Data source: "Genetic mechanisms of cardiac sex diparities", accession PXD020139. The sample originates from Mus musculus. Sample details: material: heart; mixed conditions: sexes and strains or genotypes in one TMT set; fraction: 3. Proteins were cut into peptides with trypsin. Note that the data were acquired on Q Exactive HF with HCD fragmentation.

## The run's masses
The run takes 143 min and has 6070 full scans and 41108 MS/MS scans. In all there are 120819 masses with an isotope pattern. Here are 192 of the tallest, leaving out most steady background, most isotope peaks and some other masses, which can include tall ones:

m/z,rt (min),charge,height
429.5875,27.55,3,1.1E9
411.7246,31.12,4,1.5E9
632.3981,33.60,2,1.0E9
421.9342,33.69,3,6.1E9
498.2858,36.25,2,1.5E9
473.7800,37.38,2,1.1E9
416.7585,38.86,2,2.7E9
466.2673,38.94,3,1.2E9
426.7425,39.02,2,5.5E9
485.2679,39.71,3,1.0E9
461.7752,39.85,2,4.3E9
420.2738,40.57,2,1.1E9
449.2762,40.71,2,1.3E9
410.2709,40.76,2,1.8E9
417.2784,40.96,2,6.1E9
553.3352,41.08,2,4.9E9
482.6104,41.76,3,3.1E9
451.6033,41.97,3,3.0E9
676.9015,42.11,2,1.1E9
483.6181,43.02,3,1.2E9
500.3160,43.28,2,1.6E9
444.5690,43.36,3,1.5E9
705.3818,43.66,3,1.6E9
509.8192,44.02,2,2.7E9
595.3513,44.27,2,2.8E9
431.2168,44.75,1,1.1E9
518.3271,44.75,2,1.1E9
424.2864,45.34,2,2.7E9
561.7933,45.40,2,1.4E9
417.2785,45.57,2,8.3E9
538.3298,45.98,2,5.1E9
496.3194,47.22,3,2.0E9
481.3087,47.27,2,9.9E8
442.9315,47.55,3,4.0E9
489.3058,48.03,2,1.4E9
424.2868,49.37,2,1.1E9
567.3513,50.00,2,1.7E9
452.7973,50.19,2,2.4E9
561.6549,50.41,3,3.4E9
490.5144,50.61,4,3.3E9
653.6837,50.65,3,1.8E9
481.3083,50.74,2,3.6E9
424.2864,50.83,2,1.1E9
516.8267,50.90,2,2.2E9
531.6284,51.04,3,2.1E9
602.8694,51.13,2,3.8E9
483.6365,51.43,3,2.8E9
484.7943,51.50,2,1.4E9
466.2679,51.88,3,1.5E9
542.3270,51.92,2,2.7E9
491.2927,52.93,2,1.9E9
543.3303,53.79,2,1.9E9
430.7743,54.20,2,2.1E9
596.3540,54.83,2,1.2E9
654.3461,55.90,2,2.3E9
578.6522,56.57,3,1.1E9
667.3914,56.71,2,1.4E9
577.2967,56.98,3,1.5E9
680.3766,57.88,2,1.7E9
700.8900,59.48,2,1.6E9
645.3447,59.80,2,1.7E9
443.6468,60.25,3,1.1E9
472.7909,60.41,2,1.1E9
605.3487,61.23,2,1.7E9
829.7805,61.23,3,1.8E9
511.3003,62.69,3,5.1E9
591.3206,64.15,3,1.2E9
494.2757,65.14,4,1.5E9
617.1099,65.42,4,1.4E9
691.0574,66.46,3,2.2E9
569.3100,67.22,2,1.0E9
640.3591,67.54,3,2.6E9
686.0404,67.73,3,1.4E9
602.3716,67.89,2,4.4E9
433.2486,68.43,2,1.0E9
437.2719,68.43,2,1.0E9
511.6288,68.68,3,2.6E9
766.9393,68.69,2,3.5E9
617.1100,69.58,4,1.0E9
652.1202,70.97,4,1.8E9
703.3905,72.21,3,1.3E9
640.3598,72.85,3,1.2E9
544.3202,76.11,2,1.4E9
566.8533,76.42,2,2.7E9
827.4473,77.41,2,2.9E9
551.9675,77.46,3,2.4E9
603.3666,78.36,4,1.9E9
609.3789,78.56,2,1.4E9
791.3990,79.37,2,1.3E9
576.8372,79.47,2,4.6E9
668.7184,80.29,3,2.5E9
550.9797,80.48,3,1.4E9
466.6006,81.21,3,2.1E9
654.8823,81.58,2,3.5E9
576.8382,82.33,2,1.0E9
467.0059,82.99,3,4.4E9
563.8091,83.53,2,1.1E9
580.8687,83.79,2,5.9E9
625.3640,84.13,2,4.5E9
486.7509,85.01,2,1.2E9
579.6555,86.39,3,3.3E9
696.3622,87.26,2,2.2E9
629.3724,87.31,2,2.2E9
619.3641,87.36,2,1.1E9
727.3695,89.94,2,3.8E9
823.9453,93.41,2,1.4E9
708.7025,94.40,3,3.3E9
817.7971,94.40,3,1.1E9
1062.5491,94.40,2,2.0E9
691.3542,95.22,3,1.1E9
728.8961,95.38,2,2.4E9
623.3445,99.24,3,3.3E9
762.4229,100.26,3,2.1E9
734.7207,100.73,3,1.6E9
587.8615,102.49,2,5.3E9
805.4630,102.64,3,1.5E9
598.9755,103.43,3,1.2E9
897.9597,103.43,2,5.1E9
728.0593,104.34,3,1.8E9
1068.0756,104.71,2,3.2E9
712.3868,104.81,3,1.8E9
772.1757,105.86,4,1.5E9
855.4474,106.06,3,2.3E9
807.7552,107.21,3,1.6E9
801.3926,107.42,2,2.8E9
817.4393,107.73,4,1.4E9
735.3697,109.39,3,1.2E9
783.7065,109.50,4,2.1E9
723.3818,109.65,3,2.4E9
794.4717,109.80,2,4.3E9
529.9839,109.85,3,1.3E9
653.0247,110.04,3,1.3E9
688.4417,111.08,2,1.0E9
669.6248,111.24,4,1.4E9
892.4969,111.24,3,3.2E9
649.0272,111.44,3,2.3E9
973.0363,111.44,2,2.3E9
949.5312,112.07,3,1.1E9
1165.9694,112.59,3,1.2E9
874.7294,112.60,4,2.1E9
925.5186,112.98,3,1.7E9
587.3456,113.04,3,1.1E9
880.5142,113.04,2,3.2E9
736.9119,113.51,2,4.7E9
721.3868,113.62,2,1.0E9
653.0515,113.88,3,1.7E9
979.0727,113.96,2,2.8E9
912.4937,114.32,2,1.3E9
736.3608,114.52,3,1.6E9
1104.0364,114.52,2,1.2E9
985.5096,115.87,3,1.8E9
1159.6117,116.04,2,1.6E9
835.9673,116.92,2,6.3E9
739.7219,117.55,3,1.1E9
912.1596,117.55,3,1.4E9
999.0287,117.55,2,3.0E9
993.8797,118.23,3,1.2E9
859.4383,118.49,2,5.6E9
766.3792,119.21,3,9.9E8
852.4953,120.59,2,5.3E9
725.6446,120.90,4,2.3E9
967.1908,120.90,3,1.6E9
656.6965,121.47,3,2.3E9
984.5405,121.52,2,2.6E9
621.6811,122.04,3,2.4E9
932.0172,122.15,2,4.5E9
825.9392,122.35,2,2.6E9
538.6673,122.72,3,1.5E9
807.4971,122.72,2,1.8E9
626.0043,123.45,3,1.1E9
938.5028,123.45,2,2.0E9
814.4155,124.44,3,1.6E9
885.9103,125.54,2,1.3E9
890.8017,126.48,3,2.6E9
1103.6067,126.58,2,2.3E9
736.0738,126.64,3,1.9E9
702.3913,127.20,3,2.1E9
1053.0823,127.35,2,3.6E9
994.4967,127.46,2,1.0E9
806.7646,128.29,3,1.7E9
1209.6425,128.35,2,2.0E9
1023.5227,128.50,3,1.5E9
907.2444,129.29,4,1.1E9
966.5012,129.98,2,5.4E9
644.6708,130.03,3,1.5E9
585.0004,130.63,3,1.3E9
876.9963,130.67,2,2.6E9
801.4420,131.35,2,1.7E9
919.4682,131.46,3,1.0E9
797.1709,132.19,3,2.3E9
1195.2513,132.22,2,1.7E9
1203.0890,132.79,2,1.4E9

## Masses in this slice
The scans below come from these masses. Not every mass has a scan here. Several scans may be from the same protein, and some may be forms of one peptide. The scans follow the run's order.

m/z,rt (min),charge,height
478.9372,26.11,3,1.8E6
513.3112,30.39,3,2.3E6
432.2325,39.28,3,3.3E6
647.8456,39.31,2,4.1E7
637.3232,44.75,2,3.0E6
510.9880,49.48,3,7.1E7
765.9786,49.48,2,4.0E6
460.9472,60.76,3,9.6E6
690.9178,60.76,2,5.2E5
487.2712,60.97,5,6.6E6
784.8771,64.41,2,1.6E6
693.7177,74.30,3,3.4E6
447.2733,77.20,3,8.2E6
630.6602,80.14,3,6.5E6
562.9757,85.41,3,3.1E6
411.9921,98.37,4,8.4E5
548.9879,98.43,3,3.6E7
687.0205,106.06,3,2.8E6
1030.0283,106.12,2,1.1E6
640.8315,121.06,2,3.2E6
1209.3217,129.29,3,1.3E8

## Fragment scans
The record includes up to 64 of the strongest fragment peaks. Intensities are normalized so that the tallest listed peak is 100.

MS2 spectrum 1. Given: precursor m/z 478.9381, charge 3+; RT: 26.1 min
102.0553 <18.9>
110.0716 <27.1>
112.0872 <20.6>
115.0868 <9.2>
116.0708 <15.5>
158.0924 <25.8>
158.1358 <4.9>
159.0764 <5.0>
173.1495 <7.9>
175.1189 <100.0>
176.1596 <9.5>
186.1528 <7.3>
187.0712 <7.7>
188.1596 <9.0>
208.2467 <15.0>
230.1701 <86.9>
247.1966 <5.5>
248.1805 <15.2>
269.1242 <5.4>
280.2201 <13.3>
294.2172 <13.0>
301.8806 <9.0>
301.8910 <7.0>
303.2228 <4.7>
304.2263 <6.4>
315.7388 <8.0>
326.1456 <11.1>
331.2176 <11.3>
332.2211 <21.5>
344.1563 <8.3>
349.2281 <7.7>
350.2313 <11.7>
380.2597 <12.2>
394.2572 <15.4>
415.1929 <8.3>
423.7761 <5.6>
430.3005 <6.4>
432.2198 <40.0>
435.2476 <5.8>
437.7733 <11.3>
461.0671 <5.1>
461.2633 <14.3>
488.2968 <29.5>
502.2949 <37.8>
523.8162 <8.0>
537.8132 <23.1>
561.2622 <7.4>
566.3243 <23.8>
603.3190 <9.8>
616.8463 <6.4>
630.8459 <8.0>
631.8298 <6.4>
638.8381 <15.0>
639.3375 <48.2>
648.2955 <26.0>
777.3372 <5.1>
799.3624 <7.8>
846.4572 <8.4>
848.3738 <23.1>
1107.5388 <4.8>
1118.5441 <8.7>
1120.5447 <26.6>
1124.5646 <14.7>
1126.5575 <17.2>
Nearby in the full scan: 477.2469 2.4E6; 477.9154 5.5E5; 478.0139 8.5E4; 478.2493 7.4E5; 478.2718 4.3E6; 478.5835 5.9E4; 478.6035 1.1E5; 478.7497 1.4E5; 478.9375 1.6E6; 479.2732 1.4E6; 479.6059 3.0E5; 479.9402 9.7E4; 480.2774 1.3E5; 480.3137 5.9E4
Fragment annotation: 175.1189: y1 | 432.2198: y4 | 561.2622: y5 | 648.2955: y6 | 777.3372: y7 | 848.3738: y8 | 294.2172: b1^2+ | 394.2572: b3^2+ | 437.7733: b4^2+ | 502.2949: b5^2+ | 537.8132: b6^2+ | 566.3243: b7^2+ | 630.8459: b8^2+ | 158.0924: y1-17 | 344.1563: y3-17 | 415.1929: y4-17 | 102.0553: imm(E) | 112.0872: imm(R-17) | 230.1701: intact tag
Top candidate: [TMT6plex]-K[TMT6plex]AESEAGER
Reliability: 0.99

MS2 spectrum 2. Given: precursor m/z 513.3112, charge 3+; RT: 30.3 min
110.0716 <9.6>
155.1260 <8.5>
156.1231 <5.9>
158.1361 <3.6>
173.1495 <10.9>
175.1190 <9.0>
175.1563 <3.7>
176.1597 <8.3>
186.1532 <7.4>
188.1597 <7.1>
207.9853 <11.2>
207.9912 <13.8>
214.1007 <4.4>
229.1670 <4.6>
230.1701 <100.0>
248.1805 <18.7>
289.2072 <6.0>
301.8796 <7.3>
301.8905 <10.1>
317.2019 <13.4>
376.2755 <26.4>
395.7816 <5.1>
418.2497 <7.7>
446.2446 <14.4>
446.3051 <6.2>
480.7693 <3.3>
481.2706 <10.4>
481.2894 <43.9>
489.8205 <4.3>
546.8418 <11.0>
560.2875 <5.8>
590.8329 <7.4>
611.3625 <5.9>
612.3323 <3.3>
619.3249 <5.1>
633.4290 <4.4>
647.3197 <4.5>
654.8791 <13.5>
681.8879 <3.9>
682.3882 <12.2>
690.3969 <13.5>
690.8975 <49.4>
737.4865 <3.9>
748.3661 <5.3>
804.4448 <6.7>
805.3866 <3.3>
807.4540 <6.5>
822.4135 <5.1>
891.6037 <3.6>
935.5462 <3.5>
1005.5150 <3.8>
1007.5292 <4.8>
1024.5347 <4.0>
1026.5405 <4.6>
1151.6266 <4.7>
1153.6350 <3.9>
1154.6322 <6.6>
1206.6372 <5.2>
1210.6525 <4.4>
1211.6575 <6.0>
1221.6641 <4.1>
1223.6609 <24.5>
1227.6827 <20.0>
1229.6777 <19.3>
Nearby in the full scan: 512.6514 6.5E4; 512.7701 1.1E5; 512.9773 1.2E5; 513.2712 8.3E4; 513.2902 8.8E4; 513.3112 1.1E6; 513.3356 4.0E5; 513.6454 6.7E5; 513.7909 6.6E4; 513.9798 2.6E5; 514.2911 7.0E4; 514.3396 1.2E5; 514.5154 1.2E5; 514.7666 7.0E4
Fragment annotation: 376.2755: y1 | 395.7816: y3^2+ | 891.6037: y4 | 446.3051: y4^2+ | 489.8205: y5^2+ | 546.8418: y6^2+ | 611.3625: y7^2+ | 317.2019: b1 | 446.2446: b2 | 560.2875: b3 | 647.3197: b4 | 748.3661: b5 | 805.3866: b6 | 289.2072: a1 | 418.2497: a2 | 619.3249: a4 | 230.1701: intact tag
Top candidate: [TMT6plex]-SENSTGK[TMT6plex]K[TMT6plex]
Reliability: 0.99

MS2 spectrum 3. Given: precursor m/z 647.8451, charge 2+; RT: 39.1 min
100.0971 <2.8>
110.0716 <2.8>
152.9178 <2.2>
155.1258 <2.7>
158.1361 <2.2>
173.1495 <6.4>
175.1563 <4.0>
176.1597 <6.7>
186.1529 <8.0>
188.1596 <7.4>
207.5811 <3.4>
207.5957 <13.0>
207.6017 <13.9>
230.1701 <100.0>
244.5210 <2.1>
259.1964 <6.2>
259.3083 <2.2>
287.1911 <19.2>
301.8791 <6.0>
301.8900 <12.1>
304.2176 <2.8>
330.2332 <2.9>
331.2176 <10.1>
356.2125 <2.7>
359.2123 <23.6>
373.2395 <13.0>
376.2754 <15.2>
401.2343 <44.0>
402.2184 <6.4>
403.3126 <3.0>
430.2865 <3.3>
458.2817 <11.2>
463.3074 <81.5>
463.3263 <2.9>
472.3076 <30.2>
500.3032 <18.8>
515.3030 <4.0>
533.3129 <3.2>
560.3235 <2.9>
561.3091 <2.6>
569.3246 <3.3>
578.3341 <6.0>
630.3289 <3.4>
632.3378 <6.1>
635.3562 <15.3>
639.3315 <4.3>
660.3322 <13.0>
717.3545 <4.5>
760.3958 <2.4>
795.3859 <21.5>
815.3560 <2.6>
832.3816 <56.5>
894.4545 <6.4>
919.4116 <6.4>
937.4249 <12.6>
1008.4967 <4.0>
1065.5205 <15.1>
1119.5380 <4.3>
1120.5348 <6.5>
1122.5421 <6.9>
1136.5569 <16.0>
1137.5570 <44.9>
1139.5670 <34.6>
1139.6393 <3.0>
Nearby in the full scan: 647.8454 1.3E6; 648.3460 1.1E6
Fragment annotation: 376.2754: y1 | 463.3074: y2 | 578.3341: y3 | 635.3562: y4 | 795.3859: y5 | 894.4545: y6 | 1008.4967: y7 | 287.1911: b1 | 401.2343: b2 | 500.3032: b3 | 660.3322: b4 | 717.3545: b5 | 832.3816: b6 | 919.4116: b7 | 560.3235: y3-18 | 561.3091: y3-17 | 815.3560: b6-17 | 259.1964: a1 | 373.2395: a2 | 472.3076: a3 | 632.3378: a4 | 639.3315: prec-17^2+ | 230.1701: intact tag
Top candidate: [TMT6plex]-GNVC[Carbamidomethyl]GDSK[TMT6plex]
Reliability: 0.99

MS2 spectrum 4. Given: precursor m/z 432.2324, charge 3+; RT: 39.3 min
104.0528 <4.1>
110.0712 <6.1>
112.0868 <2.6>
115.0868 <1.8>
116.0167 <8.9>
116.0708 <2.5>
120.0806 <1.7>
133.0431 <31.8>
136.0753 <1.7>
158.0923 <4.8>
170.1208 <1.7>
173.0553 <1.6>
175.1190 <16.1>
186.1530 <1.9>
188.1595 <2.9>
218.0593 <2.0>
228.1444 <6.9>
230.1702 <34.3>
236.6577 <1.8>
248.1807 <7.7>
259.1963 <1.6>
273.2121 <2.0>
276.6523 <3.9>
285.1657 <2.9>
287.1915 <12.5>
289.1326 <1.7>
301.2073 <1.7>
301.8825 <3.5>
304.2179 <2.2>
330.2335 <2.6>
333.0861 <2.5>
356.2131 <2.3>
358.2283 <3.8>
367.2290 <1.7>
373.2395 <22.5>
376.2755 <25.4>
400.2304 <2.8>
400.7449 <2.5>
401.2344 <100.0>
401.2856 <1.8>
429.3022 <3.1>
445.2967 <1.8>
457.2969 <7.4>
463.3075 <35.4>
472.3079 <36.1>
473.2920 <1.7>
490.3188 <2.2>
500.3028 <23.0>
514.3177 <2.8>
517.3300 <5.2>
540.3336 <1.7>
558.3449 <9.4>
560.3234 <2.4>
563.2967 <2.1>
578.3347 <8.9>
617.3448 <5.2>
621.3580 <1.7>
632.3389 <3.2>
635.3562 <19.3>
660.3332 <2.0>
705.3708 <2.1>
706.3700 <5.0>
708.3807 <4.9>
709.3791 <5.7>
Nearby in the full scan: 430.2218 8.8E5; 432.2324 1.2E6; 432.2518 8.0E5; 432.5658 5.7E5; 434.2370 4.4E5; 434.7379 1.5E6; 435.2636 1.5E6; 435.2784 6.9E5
The same neutral mass as scan 3, in a different charge state and at about the same time. Recurring here: that scan's b1, b2, b3, b4, y1, y2, y3 and y4.
Fragment annotation: 376.2755: y1 | 463.3075: y2 | 578.3347: y3 | 635.3562: y4 | 287.1915: b1 | 401.2344: b2 | 500.3028: b3 | 660.3332: b4 | 445.2967: y2-18 | 560.3234: y3-18 | 617.3448: y4-18 | 259.1963: a1 | 373.2395: a2 | 472.3079: a3 | 632.3389: a4 | 173.0553: int. GD | 218.0593: int. C[Carbamidomethyl]G | 333.0861: int. C[Carbamidomethyl]GD | 133.0431: imm(C(cam)) | 230.1702: intact tag
Top candidate: [TMT6plex]-GNVC[Carbamidomethyl]GDSK[TMT6plex]
Reliability: 0.99

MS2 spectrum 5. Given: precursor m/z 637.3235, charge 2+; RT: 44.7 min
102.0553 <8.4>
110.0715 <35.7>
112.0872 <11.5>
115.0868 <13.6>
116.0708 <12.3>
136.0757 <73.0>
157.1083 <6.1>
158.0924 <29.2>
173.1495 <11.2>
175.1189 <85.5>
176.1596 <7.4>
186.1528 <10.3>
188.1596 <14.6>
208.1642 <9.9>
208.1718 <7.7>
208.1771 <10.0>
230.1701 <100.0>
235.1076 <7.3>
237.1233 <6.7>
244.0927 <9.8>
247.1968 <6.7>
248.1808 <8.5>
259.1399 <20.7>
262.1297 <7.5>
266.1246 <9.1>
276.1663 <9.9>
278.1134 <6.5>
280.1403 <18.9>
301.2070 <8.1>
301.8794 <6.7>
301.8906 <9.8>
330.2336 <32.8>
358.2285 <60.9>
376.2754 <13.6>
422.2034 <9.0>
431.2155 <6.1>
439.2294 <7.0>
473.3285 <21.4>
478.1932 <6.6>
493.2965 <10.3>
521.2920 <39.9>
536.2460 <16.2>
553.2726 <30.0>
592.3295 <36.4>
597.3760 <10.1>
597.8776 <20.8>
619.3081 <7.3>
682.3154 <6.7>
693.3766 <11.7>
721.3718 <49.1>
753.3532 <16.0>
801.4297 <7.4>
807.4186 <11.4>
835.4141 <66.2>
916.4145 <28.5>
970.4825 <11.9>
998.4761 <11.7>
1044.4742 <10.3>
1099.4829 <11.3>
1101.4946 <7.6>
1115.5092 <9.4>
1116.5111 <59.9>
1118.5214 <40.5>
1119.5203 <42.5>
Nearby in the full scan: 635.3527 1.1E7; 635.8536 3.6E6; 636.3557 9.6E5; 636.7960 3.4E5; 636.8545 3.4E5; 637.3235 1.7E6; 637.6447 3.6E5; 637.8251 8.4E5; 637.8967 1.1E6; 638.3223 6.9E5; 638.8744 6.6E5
Fragment annotation: 175.1189: y1 | 276.1663: y2 | 439.2294: y3 | 553.2726: y4 | 682.3154: y5 | 753.3532: y6 | 916.4145: y7 | 358.2285: b1 | 521.2920: b2 | 592.3295: b3 | 721.3718: b4 | 835.4141: b5 | 998.4761: b6 | 157.1083: y1-18 | 158.0924: y1-17 | 259.1399: y2-17 | 422.2034: y3-17 | 536.2460: y4-17 | 330.2336: a1 | 493.2965: a2 | 693.3766: a4 | 807.4186: a5 | 970.4825: a6 | 235.1076: int. YA | 244.0927: int. EN | 278.1134: int. NY | 478.1932: int. YAEN | 102.0553: imm(E) | 112.0872: imm(R-17) | 136.0757: imm(Y) | 230.1701: intact tag
Top candidate: [TMT6plex]-QYAENYTR
Reliability: 0.99

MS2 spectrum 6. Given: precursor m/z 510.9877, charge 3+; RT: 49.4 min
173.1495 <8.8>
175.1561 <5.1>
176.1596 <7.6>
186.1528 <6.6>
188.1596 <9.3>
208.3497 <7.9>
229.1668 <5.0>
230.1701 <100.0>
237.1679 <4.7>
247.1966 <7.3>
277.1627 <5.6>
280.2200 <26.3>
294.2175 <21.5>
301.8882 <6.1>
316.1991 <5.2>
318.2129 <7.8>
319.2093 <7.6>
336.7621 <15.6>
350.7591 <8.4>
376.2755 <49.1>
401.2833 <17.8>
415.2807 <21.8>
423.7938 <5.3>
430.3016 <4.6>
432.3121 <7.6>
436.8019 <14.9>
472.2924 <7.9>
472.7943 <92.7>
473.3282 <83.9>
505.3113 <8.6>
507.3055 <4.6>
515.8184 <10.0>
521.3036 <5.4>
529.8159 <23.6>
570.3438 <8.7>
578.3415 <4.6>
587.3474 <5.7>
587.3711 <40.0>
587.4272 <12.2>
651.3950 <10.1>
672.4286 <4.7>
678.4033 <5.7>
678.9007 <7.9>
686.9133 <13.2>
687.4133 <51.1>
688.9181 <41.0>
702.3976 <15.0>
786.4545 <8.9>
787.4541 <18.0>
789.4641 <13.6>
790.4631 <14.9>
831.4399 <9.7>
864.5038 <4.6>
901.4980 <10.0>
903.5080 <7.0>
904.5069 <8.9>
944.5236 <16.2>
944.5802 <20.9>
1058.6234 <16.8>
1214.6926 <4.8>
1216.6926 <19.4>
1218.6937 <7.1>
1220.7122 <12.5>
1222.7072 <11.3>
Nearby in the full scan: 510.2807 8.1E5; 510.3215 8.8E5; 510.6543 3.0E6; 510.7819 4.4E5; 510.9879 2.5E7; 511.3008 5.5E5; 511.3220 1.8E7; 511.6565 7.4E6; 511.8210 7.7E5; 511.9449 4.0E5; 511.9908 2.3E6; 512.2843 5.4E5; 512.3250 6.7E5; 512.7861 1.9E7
Fragment annotation: 376.2755: y1 | 473.3282: y2 | 237.1679: y2^2+ | 587.3711: y3 | 702.3976: y4 | 831.4399: y5 | 944.5236: y6 | 587.4272: b1 | 294.2175: b1^2+ | 350.7591: b2^2+ | 415.2807: b3^2+ | 944.5802: b4 | 472.7943: b4^2+ | 1058.6234: b5 | 529.8159: b5^2+ | 578.3415: b6^2+ | 570.3438: y3-17 | 521.3036: b5-17^2+ | 505.3113: prec-17^3+ | 230.1701: intact tag
Top candidate: [TMT6plex]-K[TMT6plex]LEDNPK[TMT6plex]
Reliability: 0.99

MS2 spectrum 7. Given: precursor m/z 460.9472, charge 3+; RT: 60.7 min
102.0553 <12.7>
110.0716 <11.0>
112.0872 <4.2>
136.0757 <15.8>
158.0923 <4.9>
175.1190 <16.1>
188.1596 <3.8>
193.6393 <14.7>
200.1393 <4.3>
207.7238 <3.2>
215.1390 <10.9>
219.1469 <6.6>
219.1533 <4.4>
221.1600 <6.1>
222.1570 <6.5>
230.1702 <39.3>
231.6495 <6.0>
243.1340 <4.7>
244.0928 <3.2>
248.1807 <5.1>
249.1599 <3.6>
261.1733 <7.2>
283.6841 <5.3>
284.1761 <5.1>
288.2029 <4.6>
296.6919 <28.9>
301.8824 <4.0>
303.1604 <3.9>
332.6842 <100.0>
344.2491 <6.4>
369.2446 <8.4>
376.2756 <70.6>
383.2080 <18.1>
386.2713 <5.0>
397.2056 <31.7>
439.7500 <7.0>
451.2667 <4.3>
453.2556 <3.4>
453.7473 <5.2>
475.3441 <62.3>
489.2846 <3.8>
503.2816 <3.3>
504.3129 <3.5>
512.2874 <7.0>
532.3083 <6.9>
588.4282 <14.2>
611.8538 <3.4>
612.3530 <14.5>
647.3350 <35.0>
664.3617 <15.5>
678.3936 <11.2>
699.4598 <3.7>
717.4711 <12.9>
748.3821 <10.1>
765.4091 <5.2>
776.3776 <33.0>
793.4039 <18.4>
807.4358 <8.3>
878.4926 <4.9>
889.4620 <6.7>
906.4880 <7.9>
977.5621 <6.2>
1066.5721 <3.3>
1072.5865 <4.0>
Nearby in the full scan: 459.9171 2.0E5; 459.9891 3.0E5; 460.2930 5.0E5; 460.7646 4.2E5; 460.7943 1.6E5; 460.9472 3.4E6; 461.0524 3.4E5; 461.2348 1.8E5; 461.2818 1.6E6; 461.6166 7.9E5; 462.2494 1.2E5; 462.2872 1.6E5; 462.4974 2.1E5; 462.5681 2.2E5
Fragment annotation: 376.2756: y1 | 475.3441: y2 | 588.4282: y3 | 717.4711: y4 | 386.2713: b1 | 193.6393: b1^2+ | 664.3617: b3 | 332.6842: b3^2+ | 793.4039: b4 | 397.2056: b4^2+ | 906.4880: b5 | 453.7473: b5^2+ | 503.2816: b6^2+ | 699.4598: y4-18 | 532.3083: b2-17 | 647.3350: b3-17 | 776.3776: b4-17 | 889.4620: b5-17 | 765.4091: a4 | 878.4926: a5 | 215.1390: int. EI-28 | 243.1340: int. EI | 102.0553: imm(E) | 112.0872: imm(R-17) | 136.0757: imm(Y) | 230.1702: intact tag
Top candidate: [TMT6plex]-RYDEIVK[TMT6plex]
Reliability: 0.99

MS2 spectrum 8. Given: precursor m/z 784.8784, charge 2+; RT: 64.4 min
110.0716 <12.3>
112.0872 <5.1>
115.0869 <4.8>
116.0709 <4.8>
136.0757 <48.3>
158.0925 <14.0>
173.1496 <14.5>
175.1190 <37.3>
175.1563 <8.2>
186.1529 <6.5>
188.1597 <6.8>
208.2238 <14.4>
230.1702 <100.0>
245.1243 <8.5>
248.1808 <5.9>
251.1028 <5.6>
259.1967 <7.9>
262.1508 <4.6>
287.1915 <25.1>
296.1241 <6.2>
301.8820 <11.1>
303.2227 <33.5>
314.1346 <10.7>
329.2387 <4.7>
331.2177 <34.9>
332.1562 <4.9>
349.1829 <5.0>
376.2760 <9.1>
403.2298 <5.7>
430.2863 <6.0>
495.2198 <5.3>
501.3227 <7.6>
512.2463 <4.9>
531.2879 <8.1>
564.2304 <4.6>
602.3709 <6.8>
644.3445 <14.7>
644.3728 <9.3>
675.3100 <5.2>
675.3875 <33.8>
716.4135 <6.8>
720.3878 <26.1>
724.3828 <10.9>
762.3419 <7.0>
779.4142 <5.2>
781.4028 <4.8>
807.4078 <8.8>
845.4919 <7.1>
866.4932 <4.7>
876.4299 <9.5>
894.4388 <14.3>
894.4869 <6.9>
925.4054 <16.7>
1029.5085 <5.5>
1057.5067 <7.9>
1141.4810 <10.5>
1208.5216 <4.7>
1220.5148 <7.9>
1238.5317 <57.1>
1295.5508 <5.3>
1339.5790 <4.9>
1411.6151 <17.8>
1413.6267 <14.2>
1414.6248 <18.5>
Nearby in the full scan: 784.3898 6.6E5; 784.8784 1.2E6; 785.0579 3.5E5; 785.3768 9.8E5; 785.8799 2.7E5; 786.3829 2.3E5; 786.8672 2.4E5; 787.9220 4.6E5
Fragment annotation: 175.1190: y1 | 262.1508: y2 | 349.1829: y3 | 512.2463: y4 | 675.3100: y5 | 762.3419: y6 | 925.4054: y7 | 1141.4810: y9 | 1238.5317: y10 | 331.2177: b1 | 644.3445: b4 | 807.4078: b5 | 894.4388: b6 | 1057.5067: b7 | 158.0925: y1-17 | 245.1243: y2-17 | 332.1562: y3-17 | 495.2198: y4-17 | 1220.5148: y10-18 | 876.4299: b6-18 | 303.2227: a1 | 779.4142: a5 | 1029.5085: a7 | 251.1028: int. YS | 296.1241: int. PSE-18 | 314.1346: int. PSE | 564.2304: int. PSEYS | 112.0872: imm(R-17) | 136.0757: imm(Y) | 230.1702: intact tag
Top candidate: [TMT6plex]-TPSEYSYYSSR
Reliability: 0.99

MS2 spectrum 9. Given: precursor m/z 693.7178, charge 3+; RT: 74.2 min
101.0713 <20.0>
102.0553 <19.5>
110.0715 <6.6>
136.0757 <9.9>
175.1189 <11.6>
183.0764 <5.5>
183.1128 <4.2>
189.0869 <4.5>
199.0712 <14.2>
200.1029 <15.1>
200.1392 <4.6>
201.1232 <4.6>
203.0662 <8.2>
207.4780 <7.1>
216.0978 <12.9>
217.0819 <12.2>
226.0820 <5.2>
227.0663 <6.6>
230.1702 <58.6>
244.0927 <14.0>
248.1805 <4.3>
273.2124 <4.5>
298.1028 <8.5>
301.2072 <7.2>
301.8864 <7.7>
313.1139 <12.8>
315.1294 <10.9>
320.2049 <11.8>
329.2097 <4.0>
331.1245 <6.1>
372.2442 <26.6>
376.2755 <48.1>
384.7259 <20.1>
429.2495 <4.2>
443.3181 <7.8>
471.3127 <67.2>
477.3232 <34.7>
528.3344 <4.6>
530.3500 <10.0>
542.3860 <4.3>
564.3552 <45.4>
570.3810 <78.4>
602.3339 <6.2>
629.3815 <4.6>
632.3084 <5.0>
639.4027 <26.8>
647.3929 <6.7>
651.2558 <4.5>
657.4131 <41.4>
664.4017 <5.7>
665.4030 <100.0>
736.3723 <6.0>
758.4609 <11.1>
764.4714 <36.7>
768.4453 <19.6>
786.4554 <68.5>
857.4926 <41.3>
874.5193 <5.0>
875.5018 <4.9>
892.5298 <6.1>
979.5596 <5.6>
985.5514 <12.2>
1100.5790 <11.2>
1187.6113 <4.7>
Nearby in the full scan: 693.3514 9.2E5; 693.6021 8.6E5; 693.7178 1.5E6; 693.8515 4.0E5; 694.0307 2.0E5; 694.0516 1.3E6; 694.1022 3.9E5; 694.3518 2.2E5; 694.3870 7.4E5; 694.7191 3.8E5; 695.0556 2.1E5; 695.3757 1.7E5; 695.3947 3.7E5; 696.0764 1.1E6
Fragment annotation: 376.2755: y1 | 477.3232: y2 | 564.3552: y3 | 665.4030: y4 | 764.4714: y5 | 892.5298: y6 | 979.5596: y7 | 301.2072: b1 | 372.2442: b2 | 471.3127: b3 | 570.3810: b4 | 657.4131: b5 | 786.4554: b6 | 857.4926: b7 | 985.5514: b8 | 1100.5790: b9 | 1187.6113: b10 | 647.3929: y4-18 | 874.5193: y6-18 | 875.5018: y6-17 | 639.4027: b5-18 | 768.4453: b6-18 | 273.2124: a1 | 443.3181: a3 | 542.3860: a4 | 758.4609: a6 | 183.1128: int. VT-18 | 189.0869: int. TS | 199.0712: int. SE-18 | 200.1029: int. AQ | 201.1232: int. VT | 203.0662: int. DS | 216.0978: int. SQ | 217.0819: int. SE | 244.0927: int. QD | 313.1139: int. QDS-18 | 315.1294: int. AQD | 331.1245: int. QDS | 101.0713: imm(Q) | 102.0553: imm(E) | 230.1702: intact tag
Top candidate: [TMT6plex]-AAVVSEAQDSQVTSTK[TMT6plex]
Reliability: 0.99

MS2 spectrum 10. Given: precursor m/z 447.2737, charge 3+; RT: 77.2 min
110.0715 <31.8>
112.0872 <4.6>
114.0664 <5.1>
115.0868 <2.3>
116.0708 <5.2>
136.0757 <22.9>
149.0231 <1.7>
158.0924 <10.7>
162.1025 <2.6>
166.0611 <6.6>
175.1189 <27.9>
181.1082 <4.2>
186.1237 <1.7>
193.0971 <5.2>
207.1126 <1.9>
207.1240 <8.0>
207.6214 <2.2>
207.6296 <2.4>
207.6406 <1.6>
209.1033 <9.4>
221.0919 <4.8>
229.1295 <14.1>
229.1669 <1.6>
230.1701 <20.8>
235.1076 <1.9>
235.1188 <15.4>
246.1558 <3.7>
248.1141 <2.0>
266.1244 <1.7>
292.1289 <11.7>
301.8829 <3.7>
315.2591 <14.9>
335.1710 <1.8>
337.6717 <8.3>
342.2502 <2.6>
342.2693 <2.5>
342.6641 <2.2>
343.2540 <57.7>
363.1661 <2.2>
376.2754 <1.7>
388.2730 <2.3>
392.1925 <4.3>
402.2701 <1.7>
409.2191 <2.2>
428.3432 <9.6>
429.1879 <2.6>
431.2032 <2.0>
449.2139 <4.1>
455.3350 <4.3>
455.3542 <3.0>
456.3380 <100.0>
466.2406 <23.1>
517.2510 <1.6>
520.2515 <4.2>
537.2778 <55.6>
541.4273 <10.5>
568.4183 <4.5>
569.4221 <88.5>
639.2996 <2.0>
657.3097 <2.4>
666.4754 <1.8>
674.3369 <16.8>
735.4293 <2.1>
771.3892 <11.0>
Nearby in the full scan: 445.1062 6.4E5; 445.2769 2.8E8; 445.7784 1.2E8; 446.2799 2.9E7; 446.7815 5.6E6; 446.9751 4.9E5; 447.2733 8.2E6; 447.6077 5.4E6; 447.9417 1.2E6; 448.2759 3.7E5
Fragment annotation: 175.1189: y1 | 246.1558: y2 | 409.2191: y3 | 466.2406: y4 | 537.2778: y5 | 674.3369: y6 | 337.6717: y6^2+ | 771.3892: y7 | 343.2540: b1 | 456.3380: b2 | 569.4221: b3 | 666.4754: b4 | 402.2701: b5^2+ | 158.0924: y1-17 | 229.1295: y2-17 | 392.1925: y3-17 | 449.2139: y4-17 | 520.2515: y5-17 | 657.3097: y6-17 | 315.2591: a1 | 428.3432: a2 | 541.4273: a3 | 181.1082: int. HA-28 | 193.0971: int. GY-28 | 207.1126: int. YA-28 | 207.1240: int. PH-28 | 209.1033: int. HA | 221.0919: int. GY | 235.1076: int. YA | 235.1188: int. PH | 266.1244: int. HAG | 292.1289: int. AGY | 363.1661: int. AGYA | 429.1879: int. HAGY | 110.0715: imm(H) | 112.0872: imm(R-17) | 136.0757: imm(Y) | 230.1701: intact tag
Top candidate: [TMT6plex]-LLLPHAGYAR
Reliability: 0.99

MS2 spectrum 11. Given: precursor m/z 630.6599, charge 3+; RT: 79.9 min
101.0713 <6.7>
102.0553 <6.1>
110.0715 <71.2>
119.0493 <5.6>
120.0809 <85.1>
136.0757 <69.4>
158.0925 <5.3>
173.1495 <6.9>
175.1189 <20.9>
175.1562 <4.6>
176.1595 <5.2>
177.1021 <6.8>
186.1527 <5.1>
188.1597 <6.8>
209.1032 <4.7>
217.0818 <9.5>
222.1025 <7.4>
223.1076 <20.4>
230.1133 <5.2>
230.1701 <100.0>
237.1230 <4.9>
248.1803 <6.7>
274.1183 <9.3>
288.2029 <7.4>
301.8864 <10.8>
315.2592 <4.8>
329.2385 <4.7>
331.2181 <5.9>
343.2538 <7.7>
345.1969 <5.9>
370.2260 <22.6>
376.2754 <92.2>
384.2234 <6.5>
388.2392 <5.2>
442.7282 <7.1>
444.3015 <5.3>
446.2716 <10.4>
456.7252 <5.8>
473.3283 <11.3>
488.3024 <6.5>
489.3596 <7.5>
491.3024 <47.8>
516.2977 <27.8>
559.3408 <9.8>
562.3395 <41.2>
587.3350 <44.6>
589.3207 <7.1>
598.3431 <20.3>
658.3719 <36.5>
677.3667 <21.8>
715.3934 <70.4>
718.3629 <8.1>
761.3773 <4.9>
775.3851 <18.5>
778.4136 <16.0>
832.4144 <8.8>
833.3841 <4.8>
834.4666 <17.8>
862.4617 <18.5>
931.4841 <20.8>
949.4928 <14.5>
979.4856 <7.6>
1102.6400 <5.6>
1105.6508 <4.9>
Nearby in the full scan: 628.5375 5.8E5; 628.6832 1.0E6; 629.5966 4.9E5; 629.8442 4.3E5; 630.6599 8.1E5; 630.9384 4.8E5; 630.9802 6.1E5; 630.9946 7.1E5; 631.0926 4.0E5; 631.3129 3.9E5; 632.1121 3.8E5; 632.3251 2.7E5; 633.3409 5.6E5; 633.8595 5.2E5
Fragment annotation: 376.2754: y1 | 491.3024: y2 | 562.3395: y3 | 677.3667: y4 | 778.4136: y5 | 331.2181: b1 | 388.2392: b2 | 516.2977: b3 | 587.3350: b4 | 658.3719: b5 | 715.3934: b6 | 862.4617: b7 | 949.4928: b8 | 370.2260: b2-18 | 931.4841: b8-18 | 488.3024: a3 | 559.3408: a4 | 834.4666: a7 | 217.0818: int. TD | 101.0713: imm(Q) | 120.0809: imm(F) | 136.0757: imm(Y) | 230.1701: intact tag
Top candidate: [TMT6plex]-TGQAAGFSYTDAN[Deamidated]K[TMT6plex]
Reliability: 0.99

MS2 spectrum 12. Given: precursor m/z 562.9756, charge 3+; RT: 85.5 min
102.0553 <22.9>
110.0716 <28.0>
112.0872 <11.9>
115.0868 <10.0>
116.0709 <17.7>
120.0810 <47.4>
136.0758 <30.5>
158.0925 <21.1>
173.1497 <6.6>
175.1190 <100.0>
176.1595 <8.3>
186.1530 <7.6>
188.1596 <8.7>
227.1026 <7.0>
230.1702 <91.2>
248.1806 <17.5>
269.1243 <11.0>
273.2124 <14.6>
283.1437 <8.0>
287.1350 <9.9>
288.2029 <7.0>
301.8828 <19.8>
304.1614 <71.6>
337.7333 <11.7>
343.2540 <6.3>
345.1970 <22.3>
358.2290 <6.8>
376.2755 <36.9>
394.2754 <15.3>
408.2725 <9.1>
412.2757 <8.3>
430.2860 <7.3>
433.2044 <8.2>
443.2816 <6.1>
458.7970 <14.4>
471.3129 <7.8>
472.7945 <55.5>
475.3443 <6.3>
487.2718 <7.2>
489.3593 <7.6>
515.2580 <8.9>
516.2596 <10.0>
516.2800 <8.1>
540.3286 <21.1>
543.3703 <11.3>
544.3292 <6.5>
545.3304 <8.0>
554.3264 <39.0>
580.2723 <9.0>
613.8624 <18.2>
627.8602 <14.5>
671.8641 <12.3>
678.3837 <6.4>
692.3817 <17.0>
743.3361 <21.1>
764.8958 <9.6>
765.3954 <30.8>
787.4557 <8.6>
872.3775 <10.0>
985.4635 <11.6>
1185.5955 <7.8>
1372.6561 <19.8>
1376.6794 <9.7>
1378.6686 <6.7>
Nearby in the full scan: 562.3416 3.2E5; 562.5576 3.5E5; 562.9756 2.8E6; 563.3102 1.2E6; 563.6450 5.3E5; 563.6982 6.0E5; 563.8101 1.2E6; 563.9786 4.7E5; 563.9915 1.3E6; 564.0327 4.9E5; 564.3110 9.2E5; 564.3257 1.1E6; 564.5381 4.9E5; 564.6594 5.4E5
Fragment annotation: 175.1190: y1 | 304.1614: y2 | 433.2044: y3 | 580.2723: y4 | 743.3361: y5 | 872.3775: y6 | 985.4635: y7 | 671.8641: y8^2+ | 345.1970: b1 | 408.2725: b3^2+ | 472.7945: b4^2+ | 554.3264: b5^2+ | 627.8602: b6^2+ | 692.3817: b7^2+ | 158.0925: y1-17 | 287.1350: y2-17 | 102.0553: imm(E) | 112.0872: imm(R-17) | 120.0810: imm(F) | 136.0758: imm(Y) | 230.1702: intact tag
Top candidate: [TMT6plex]-DK[TMT6plex]LEYFEER
Reliability: 0.99

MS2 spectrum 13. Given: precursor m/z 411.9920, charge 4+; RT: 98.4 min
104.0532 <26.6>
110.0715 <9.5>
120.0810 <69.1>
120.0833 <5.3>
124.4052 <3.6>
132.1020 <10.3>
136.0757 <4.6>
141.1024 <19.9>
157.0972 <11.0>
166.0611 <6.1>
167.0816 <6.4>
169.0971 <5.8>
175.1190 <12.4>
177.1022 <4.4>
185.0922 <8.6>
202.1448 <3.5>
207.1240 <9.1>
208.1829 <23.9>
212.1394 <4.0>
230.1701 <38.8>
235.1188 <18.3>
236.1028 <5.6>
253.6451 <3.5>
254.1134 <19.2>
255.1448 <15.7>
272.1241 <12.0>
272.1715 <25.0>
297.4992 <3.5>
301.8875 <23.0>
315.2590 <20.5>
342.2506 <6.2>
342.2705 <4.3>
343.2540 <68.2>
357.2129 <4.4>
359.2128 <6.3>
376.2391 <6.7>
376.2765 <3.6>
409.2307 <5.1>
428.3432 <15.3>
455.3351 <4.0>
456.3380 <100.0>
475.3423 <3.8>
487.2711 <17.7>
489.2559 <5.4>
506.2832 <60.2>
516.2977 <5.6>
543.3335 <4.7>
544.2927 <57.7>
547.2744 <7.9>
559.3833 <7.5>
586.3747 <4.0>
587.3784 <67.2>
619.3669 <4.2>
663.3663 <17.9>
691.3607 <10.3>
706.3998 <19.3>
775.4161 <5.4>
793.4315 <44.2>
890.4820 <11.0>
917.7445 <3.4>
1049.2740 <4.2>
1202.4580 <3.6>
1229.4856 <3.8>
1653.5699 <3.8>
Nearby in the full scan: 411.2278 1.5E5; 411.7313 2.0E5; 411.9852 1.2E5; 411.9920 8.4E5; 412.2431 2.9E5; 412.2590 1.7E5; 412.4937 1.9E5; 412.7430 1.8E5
Fragment annotation: 175.1190: y1 | 272.1715: y2 | 409.2307: y3 | 506.2832: y4 | 253.6451: y4^2+ | 619.3669: y5 | 706.3998: y6 | 793.4315: y7 | 890.4820: y8 | 297.4992: y8^3+ | 343.2540: b1 | 456.3380: b2 | 587.3784: b3 | 255.1448: y2-17 | 489.2559: y4-17 | 775.4161: y7-18 | 315.2590: a1 | 428.3432: a2 | 559.3833: a3 | 141.1024: int. PA-28 | 157.0972: int. PS-28 | 167.0816: int. PS-18 | 169.0971: int. PA | 185.0922: int. PS | 207.1240: int. PH-28 | 235.1188: int. PH | 254.1134: int. PSS-18 | 272.1241: int. PSS | 104.0532: imm(M) | 110.0715: imm(H) | 230.1701: intact tag
Top candidate: [TMT6plex]-LIMPAPSSLPHPR
Reliability: 0.99

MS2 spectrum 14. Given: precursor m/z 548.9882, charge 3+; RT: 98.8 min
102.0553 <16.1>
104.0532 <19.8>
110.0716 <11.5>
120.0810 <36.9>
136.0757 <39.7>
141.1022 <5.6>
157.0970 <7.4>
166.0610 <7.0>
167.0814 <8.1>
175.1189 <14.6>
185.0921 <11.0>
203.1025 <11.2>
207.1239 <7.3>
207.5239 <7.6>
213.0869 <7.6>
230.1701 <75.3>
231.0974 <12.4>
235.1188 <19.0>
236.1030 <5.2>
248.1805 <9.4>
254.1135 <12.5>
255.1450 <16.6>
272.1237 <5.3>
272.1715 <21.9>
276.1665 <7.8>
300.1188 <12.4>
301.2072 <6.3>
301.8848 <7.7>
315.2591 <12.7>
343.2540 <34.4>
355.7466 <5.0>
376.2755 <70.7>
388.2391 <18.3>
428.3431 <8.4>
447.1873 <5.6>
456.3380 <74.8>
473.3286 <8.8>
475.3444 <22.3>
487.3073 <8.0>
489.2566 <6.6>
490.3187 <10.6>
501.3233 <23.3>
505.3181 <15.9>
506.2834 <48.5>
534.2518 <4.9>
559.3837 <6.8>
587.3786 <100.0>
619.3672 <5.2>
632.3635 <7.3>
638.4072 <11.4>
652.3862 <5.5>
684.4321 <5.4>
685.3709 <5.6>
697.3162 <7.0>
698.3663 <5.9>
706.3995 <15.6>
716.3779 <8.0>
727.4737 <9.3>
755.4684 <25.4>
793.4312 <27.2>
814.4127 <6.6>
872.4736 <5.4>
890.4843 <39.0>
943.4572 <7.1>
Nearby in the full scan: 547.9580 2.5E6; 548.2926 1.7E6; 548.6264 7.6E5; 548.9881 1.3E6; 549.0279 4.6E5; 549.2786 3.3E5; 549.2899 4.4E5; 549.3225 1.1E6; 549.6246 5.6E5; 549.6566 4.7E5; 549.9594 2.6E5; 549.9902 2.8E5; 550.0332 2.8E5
Same neutral mass as scan 13, in a different charge state and at about the same time. The peaks in common include scan 13's b3, y1, y2, y4, y5, y6, y7 and y8.
Fragment annotation: 175.1189: y1 | 272.1715: y2 | 506.2834: y4 | 619.3672: y5 | 706.3995: y6 | 793.4312: y7 | 890.4843: y8 | 343.2540: b1 | 456.3380: b2 | 587.3786: b3 | 684.4321: b4 | 755.4684: b5 | 255.1450: y2-17 | 489.2566: y4-17 | 872.4736: y8-18 | 315.2591: a1 | 428.3431: a2 | 559.3837: a3 | 727.4737: a5 | 157.0970: int. PS-28 | 167.0814: int. PS-18 | 185.0921: int. PS | 207.1239: int. PH-28 | 235.1188: int. PH | 254.1135: int. PSS-18 | 272.1237: int. PSS | 104.0532: imm(M) | 110.0716: imm(H) | 230.1701: intact tag
Top candidate: [TMT6plex]-LIMPAPSSLPHPR
Reliability: 0.99

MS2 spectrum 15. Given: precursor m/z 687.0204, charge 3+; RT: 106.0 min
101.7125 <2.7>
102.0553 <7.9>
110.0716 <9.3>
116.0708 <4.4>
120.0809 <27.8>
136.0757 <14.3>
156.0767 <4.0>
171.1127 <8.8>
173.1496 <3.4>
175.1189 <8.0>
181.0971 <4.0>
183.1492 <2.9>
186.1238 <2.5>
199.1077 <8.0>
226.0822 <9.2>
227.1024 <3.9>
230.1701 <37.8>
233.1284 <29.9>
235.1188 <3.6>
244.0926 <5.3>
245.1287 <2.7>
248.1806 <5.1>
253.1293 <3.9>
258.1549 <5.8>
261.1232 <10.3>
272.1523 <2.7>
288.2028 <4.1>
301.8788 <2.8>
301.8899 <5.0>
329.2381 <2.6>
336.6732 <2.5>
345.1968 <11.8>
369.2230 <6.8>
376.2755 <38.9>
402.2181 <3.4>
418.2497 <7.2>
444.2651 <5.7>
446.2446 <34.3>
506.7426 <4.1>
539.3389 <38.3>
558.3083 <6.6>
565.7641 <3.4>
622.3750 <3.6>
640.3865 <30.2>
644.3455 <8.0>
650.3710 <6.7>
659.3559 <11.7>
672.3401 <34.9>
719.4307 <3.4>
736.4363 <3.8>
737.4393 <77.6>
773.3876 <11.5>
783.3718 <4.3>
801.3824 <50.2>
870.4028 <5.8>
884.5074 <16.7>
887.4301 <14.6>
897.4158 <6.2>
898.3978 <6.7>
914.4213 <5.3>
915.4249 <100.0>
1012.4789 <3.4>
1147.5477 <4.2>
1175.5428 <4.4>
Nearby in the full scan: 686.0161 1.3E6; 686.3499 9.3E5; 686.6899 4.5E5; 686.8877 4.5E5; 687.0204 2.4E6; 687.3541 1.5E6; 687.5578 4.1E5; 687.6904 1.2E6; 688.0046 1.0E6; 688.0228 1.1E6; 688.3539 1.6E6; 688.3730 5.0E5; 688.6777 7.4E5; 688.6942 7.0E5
Fragment annotation: 376.2755: y1 | 539.3389: y2 | 640.3865: y3 | 737.4393: y4 | 369.2230: y4^2+ | 884.5074: y5 | 345.1968: b1 | 446.2446: b2 | 672.3401: b4 | 801.3824: b5 | 915.4249: b6 | 1012.4789: b7 | 1175.5428: b8 | 622.3750: y3-18 | 719.4307: y4-18 | 783.3718: b5-18 | 897.4158: b6-18 | 898.3978: b6-17 | 418.2497: a2 | 644.3455: a4 | 773.3876: a5 | 887.4301: a6 | 1147.5477: a8 | 171.1127: int. TP-28 | 181.0971: int. TP-18 | 199.1077: int. TP | 226.0822: int. EN-18 | 227.1024: int. PE | 233.1284: int. PY-28 | 244.0926: int. EN | 245.1287: int. FP | 261.1232: int. PY | 102.0553: imm(E) | 120.0809: imm(F) | 136.0757: imm(Y) | 230.1701: intact tag
Top candidate: [TMT6plex]-DTPEENPYFPTYK[TMT6plex]
Reliability: 0.99

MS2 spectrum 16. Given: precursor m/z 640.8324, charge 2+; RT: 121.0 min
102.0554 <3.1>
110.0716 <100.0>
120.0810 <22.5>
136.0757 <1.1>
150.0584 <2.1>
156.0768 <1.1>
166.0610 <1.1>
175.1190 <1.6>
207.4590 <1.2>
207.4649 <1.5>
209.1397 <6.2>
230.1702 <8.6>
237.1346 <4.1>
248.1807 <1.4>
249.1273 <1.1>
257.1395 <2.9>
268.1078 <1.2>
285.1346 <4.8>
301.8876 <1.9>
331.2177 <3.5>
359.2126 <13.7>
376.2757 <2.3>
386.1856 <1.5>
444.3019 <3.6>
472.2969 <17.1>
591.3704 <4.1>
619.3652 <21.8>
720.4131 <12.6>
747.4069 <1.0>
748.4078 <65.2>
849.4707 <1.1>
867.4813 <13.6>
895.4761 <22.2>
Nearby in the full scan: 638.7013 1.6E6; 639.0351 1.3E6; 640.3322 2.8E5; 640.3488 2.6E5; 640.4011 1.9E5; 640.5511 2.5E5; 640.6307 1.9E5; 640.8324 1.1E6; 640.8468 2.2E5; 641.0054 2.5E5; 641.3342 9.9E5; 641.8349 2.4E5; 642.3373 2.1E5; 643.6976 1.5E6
Fragment annotation: 150.0584: y1 | 249.1273: y2 | 386.1856: y3 | 359.2126: b1 | 472.2969: b2 | 619.3652: b3 | 748.4078: b4 | 895.4761: b5 | 331.2177: a1 | 444.3019: a2 | 591.3704: a3 | 720.4131: a4 | 867.4813: a5 | 209.1397: int. HV-28 | 237.1346: int. HV | 257.1395: int. FH-28 | 285.1346: int. FH | 102.0554: imm(E) | 110.0716: imm(H) | 120.0810: imm(F) | 230.1702: intact tag
Top candidate: [TMT6plex]-ELFEFHVM
Reliability: 0.99

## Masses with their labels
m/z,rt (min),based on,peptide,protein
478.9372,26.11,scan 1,[TMT6plex]-K[TMT6plex]AESEAGER,Sorbs1
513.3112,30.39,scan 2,[TMT6plex]-SENSTGK[TMT6plex]K[TMT6plex],Coq8a
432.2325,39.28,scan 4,[TMT6plex]-GNVC[Carbamidomethyl]GDSK[TMT6plex],Eef1a2
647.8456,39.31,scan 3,[TMT6plex]-GNVC[Carbamidomethyl]GDSK[TMT6plex],Eef1a2
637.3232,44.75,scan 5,[TMT6plex]-QYAENYTR,Lrrfip2
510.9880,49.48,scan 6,[TMT6plex]-K[TMT6plex]LEDNPK[TMT6plex],Eef1a2
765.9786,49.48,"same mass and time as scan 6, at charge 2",[TMT6plex]-K[TMT6plex]LEDNPK[TMT6plex],Eef1a2
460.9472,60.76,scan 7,[TMT6plex]-RYDEIVK[TMT6plex],Eef1a2
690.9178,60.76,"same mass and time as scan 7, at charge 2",[TMT6plex]-RYDEIVK[TMT6plex],Eef1a2
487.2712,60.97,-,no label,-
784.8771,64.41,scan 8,[TMT6plex]-TPSEYSYYSSR,Lrrfip2
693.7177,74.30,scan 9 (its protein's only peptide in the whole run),[TMT6plex]-AAVVSEAQDSQVTSTK[TMT6plex],Uncharacterized protein C19orf47 homolog (Q8R3Y5) (rests on one peptide)
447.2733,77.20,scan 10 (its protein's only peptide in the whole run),[TMT6plex]-LLLPHAGYAR,Adamtsl5 (rests on one peptide)
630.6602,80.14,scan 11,[TMT6plex]-TGQAAGFSYTDAN[Deamidated]K[TMT6plex],Cycs
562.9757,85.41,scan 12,[TMT6plex]-DK[TMT6plex]LEYFEER,Coq8a
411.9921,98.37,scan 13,[TMT6plex]-LIMPAPSSLPHPR,Sorbs1
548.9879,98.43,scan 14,[TMT6plex]-LIMPAPSSLPHPR,Sorbs1
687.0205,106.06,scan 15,[TMT6plex]-DTPEENPYFPTYK[TMT6plex],Sorbs1
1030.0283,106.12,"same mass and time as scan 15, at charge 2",[TMT6plex]-DTPEENPYFPTYK[TMT6plex],Sorbs1
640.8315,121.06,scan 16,[TMT6plex]-ELFEFHVM,Coq8a
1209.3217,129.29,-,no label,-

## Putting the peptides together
- Scans 1, 13, 14 and 15: 3 peptides of Sorbin and SH3 domain containing 1 (Sorbs1, A0A5F8MPJ2). These scans cover residues 368-380, 866-878 and 1028-1036 of its 1189 residues.
- Scans 2, 12 and 16: 3 peptides of Atypical kinase COQ8A, mitochondrial (Coq8a, Q60936). These scans cover residues 236-243, 323-331 and 475-482 of its 645 residues.
- Scans 3, 4, 6 and 7: 3 peptides of Elongation factor 1-alpha 2 (Eef1a2, P62631). These scans cover residues 166-172, 323-330 and 386-392 of its 463 residues.
- Scans 5 and 8: 2 peptides of Leucine-rich repeat flightless-interacting protein 2 (Lrrfip2, A0A668KLE1). These scans cover residues 220-230 and 300-307 of its 722 residues.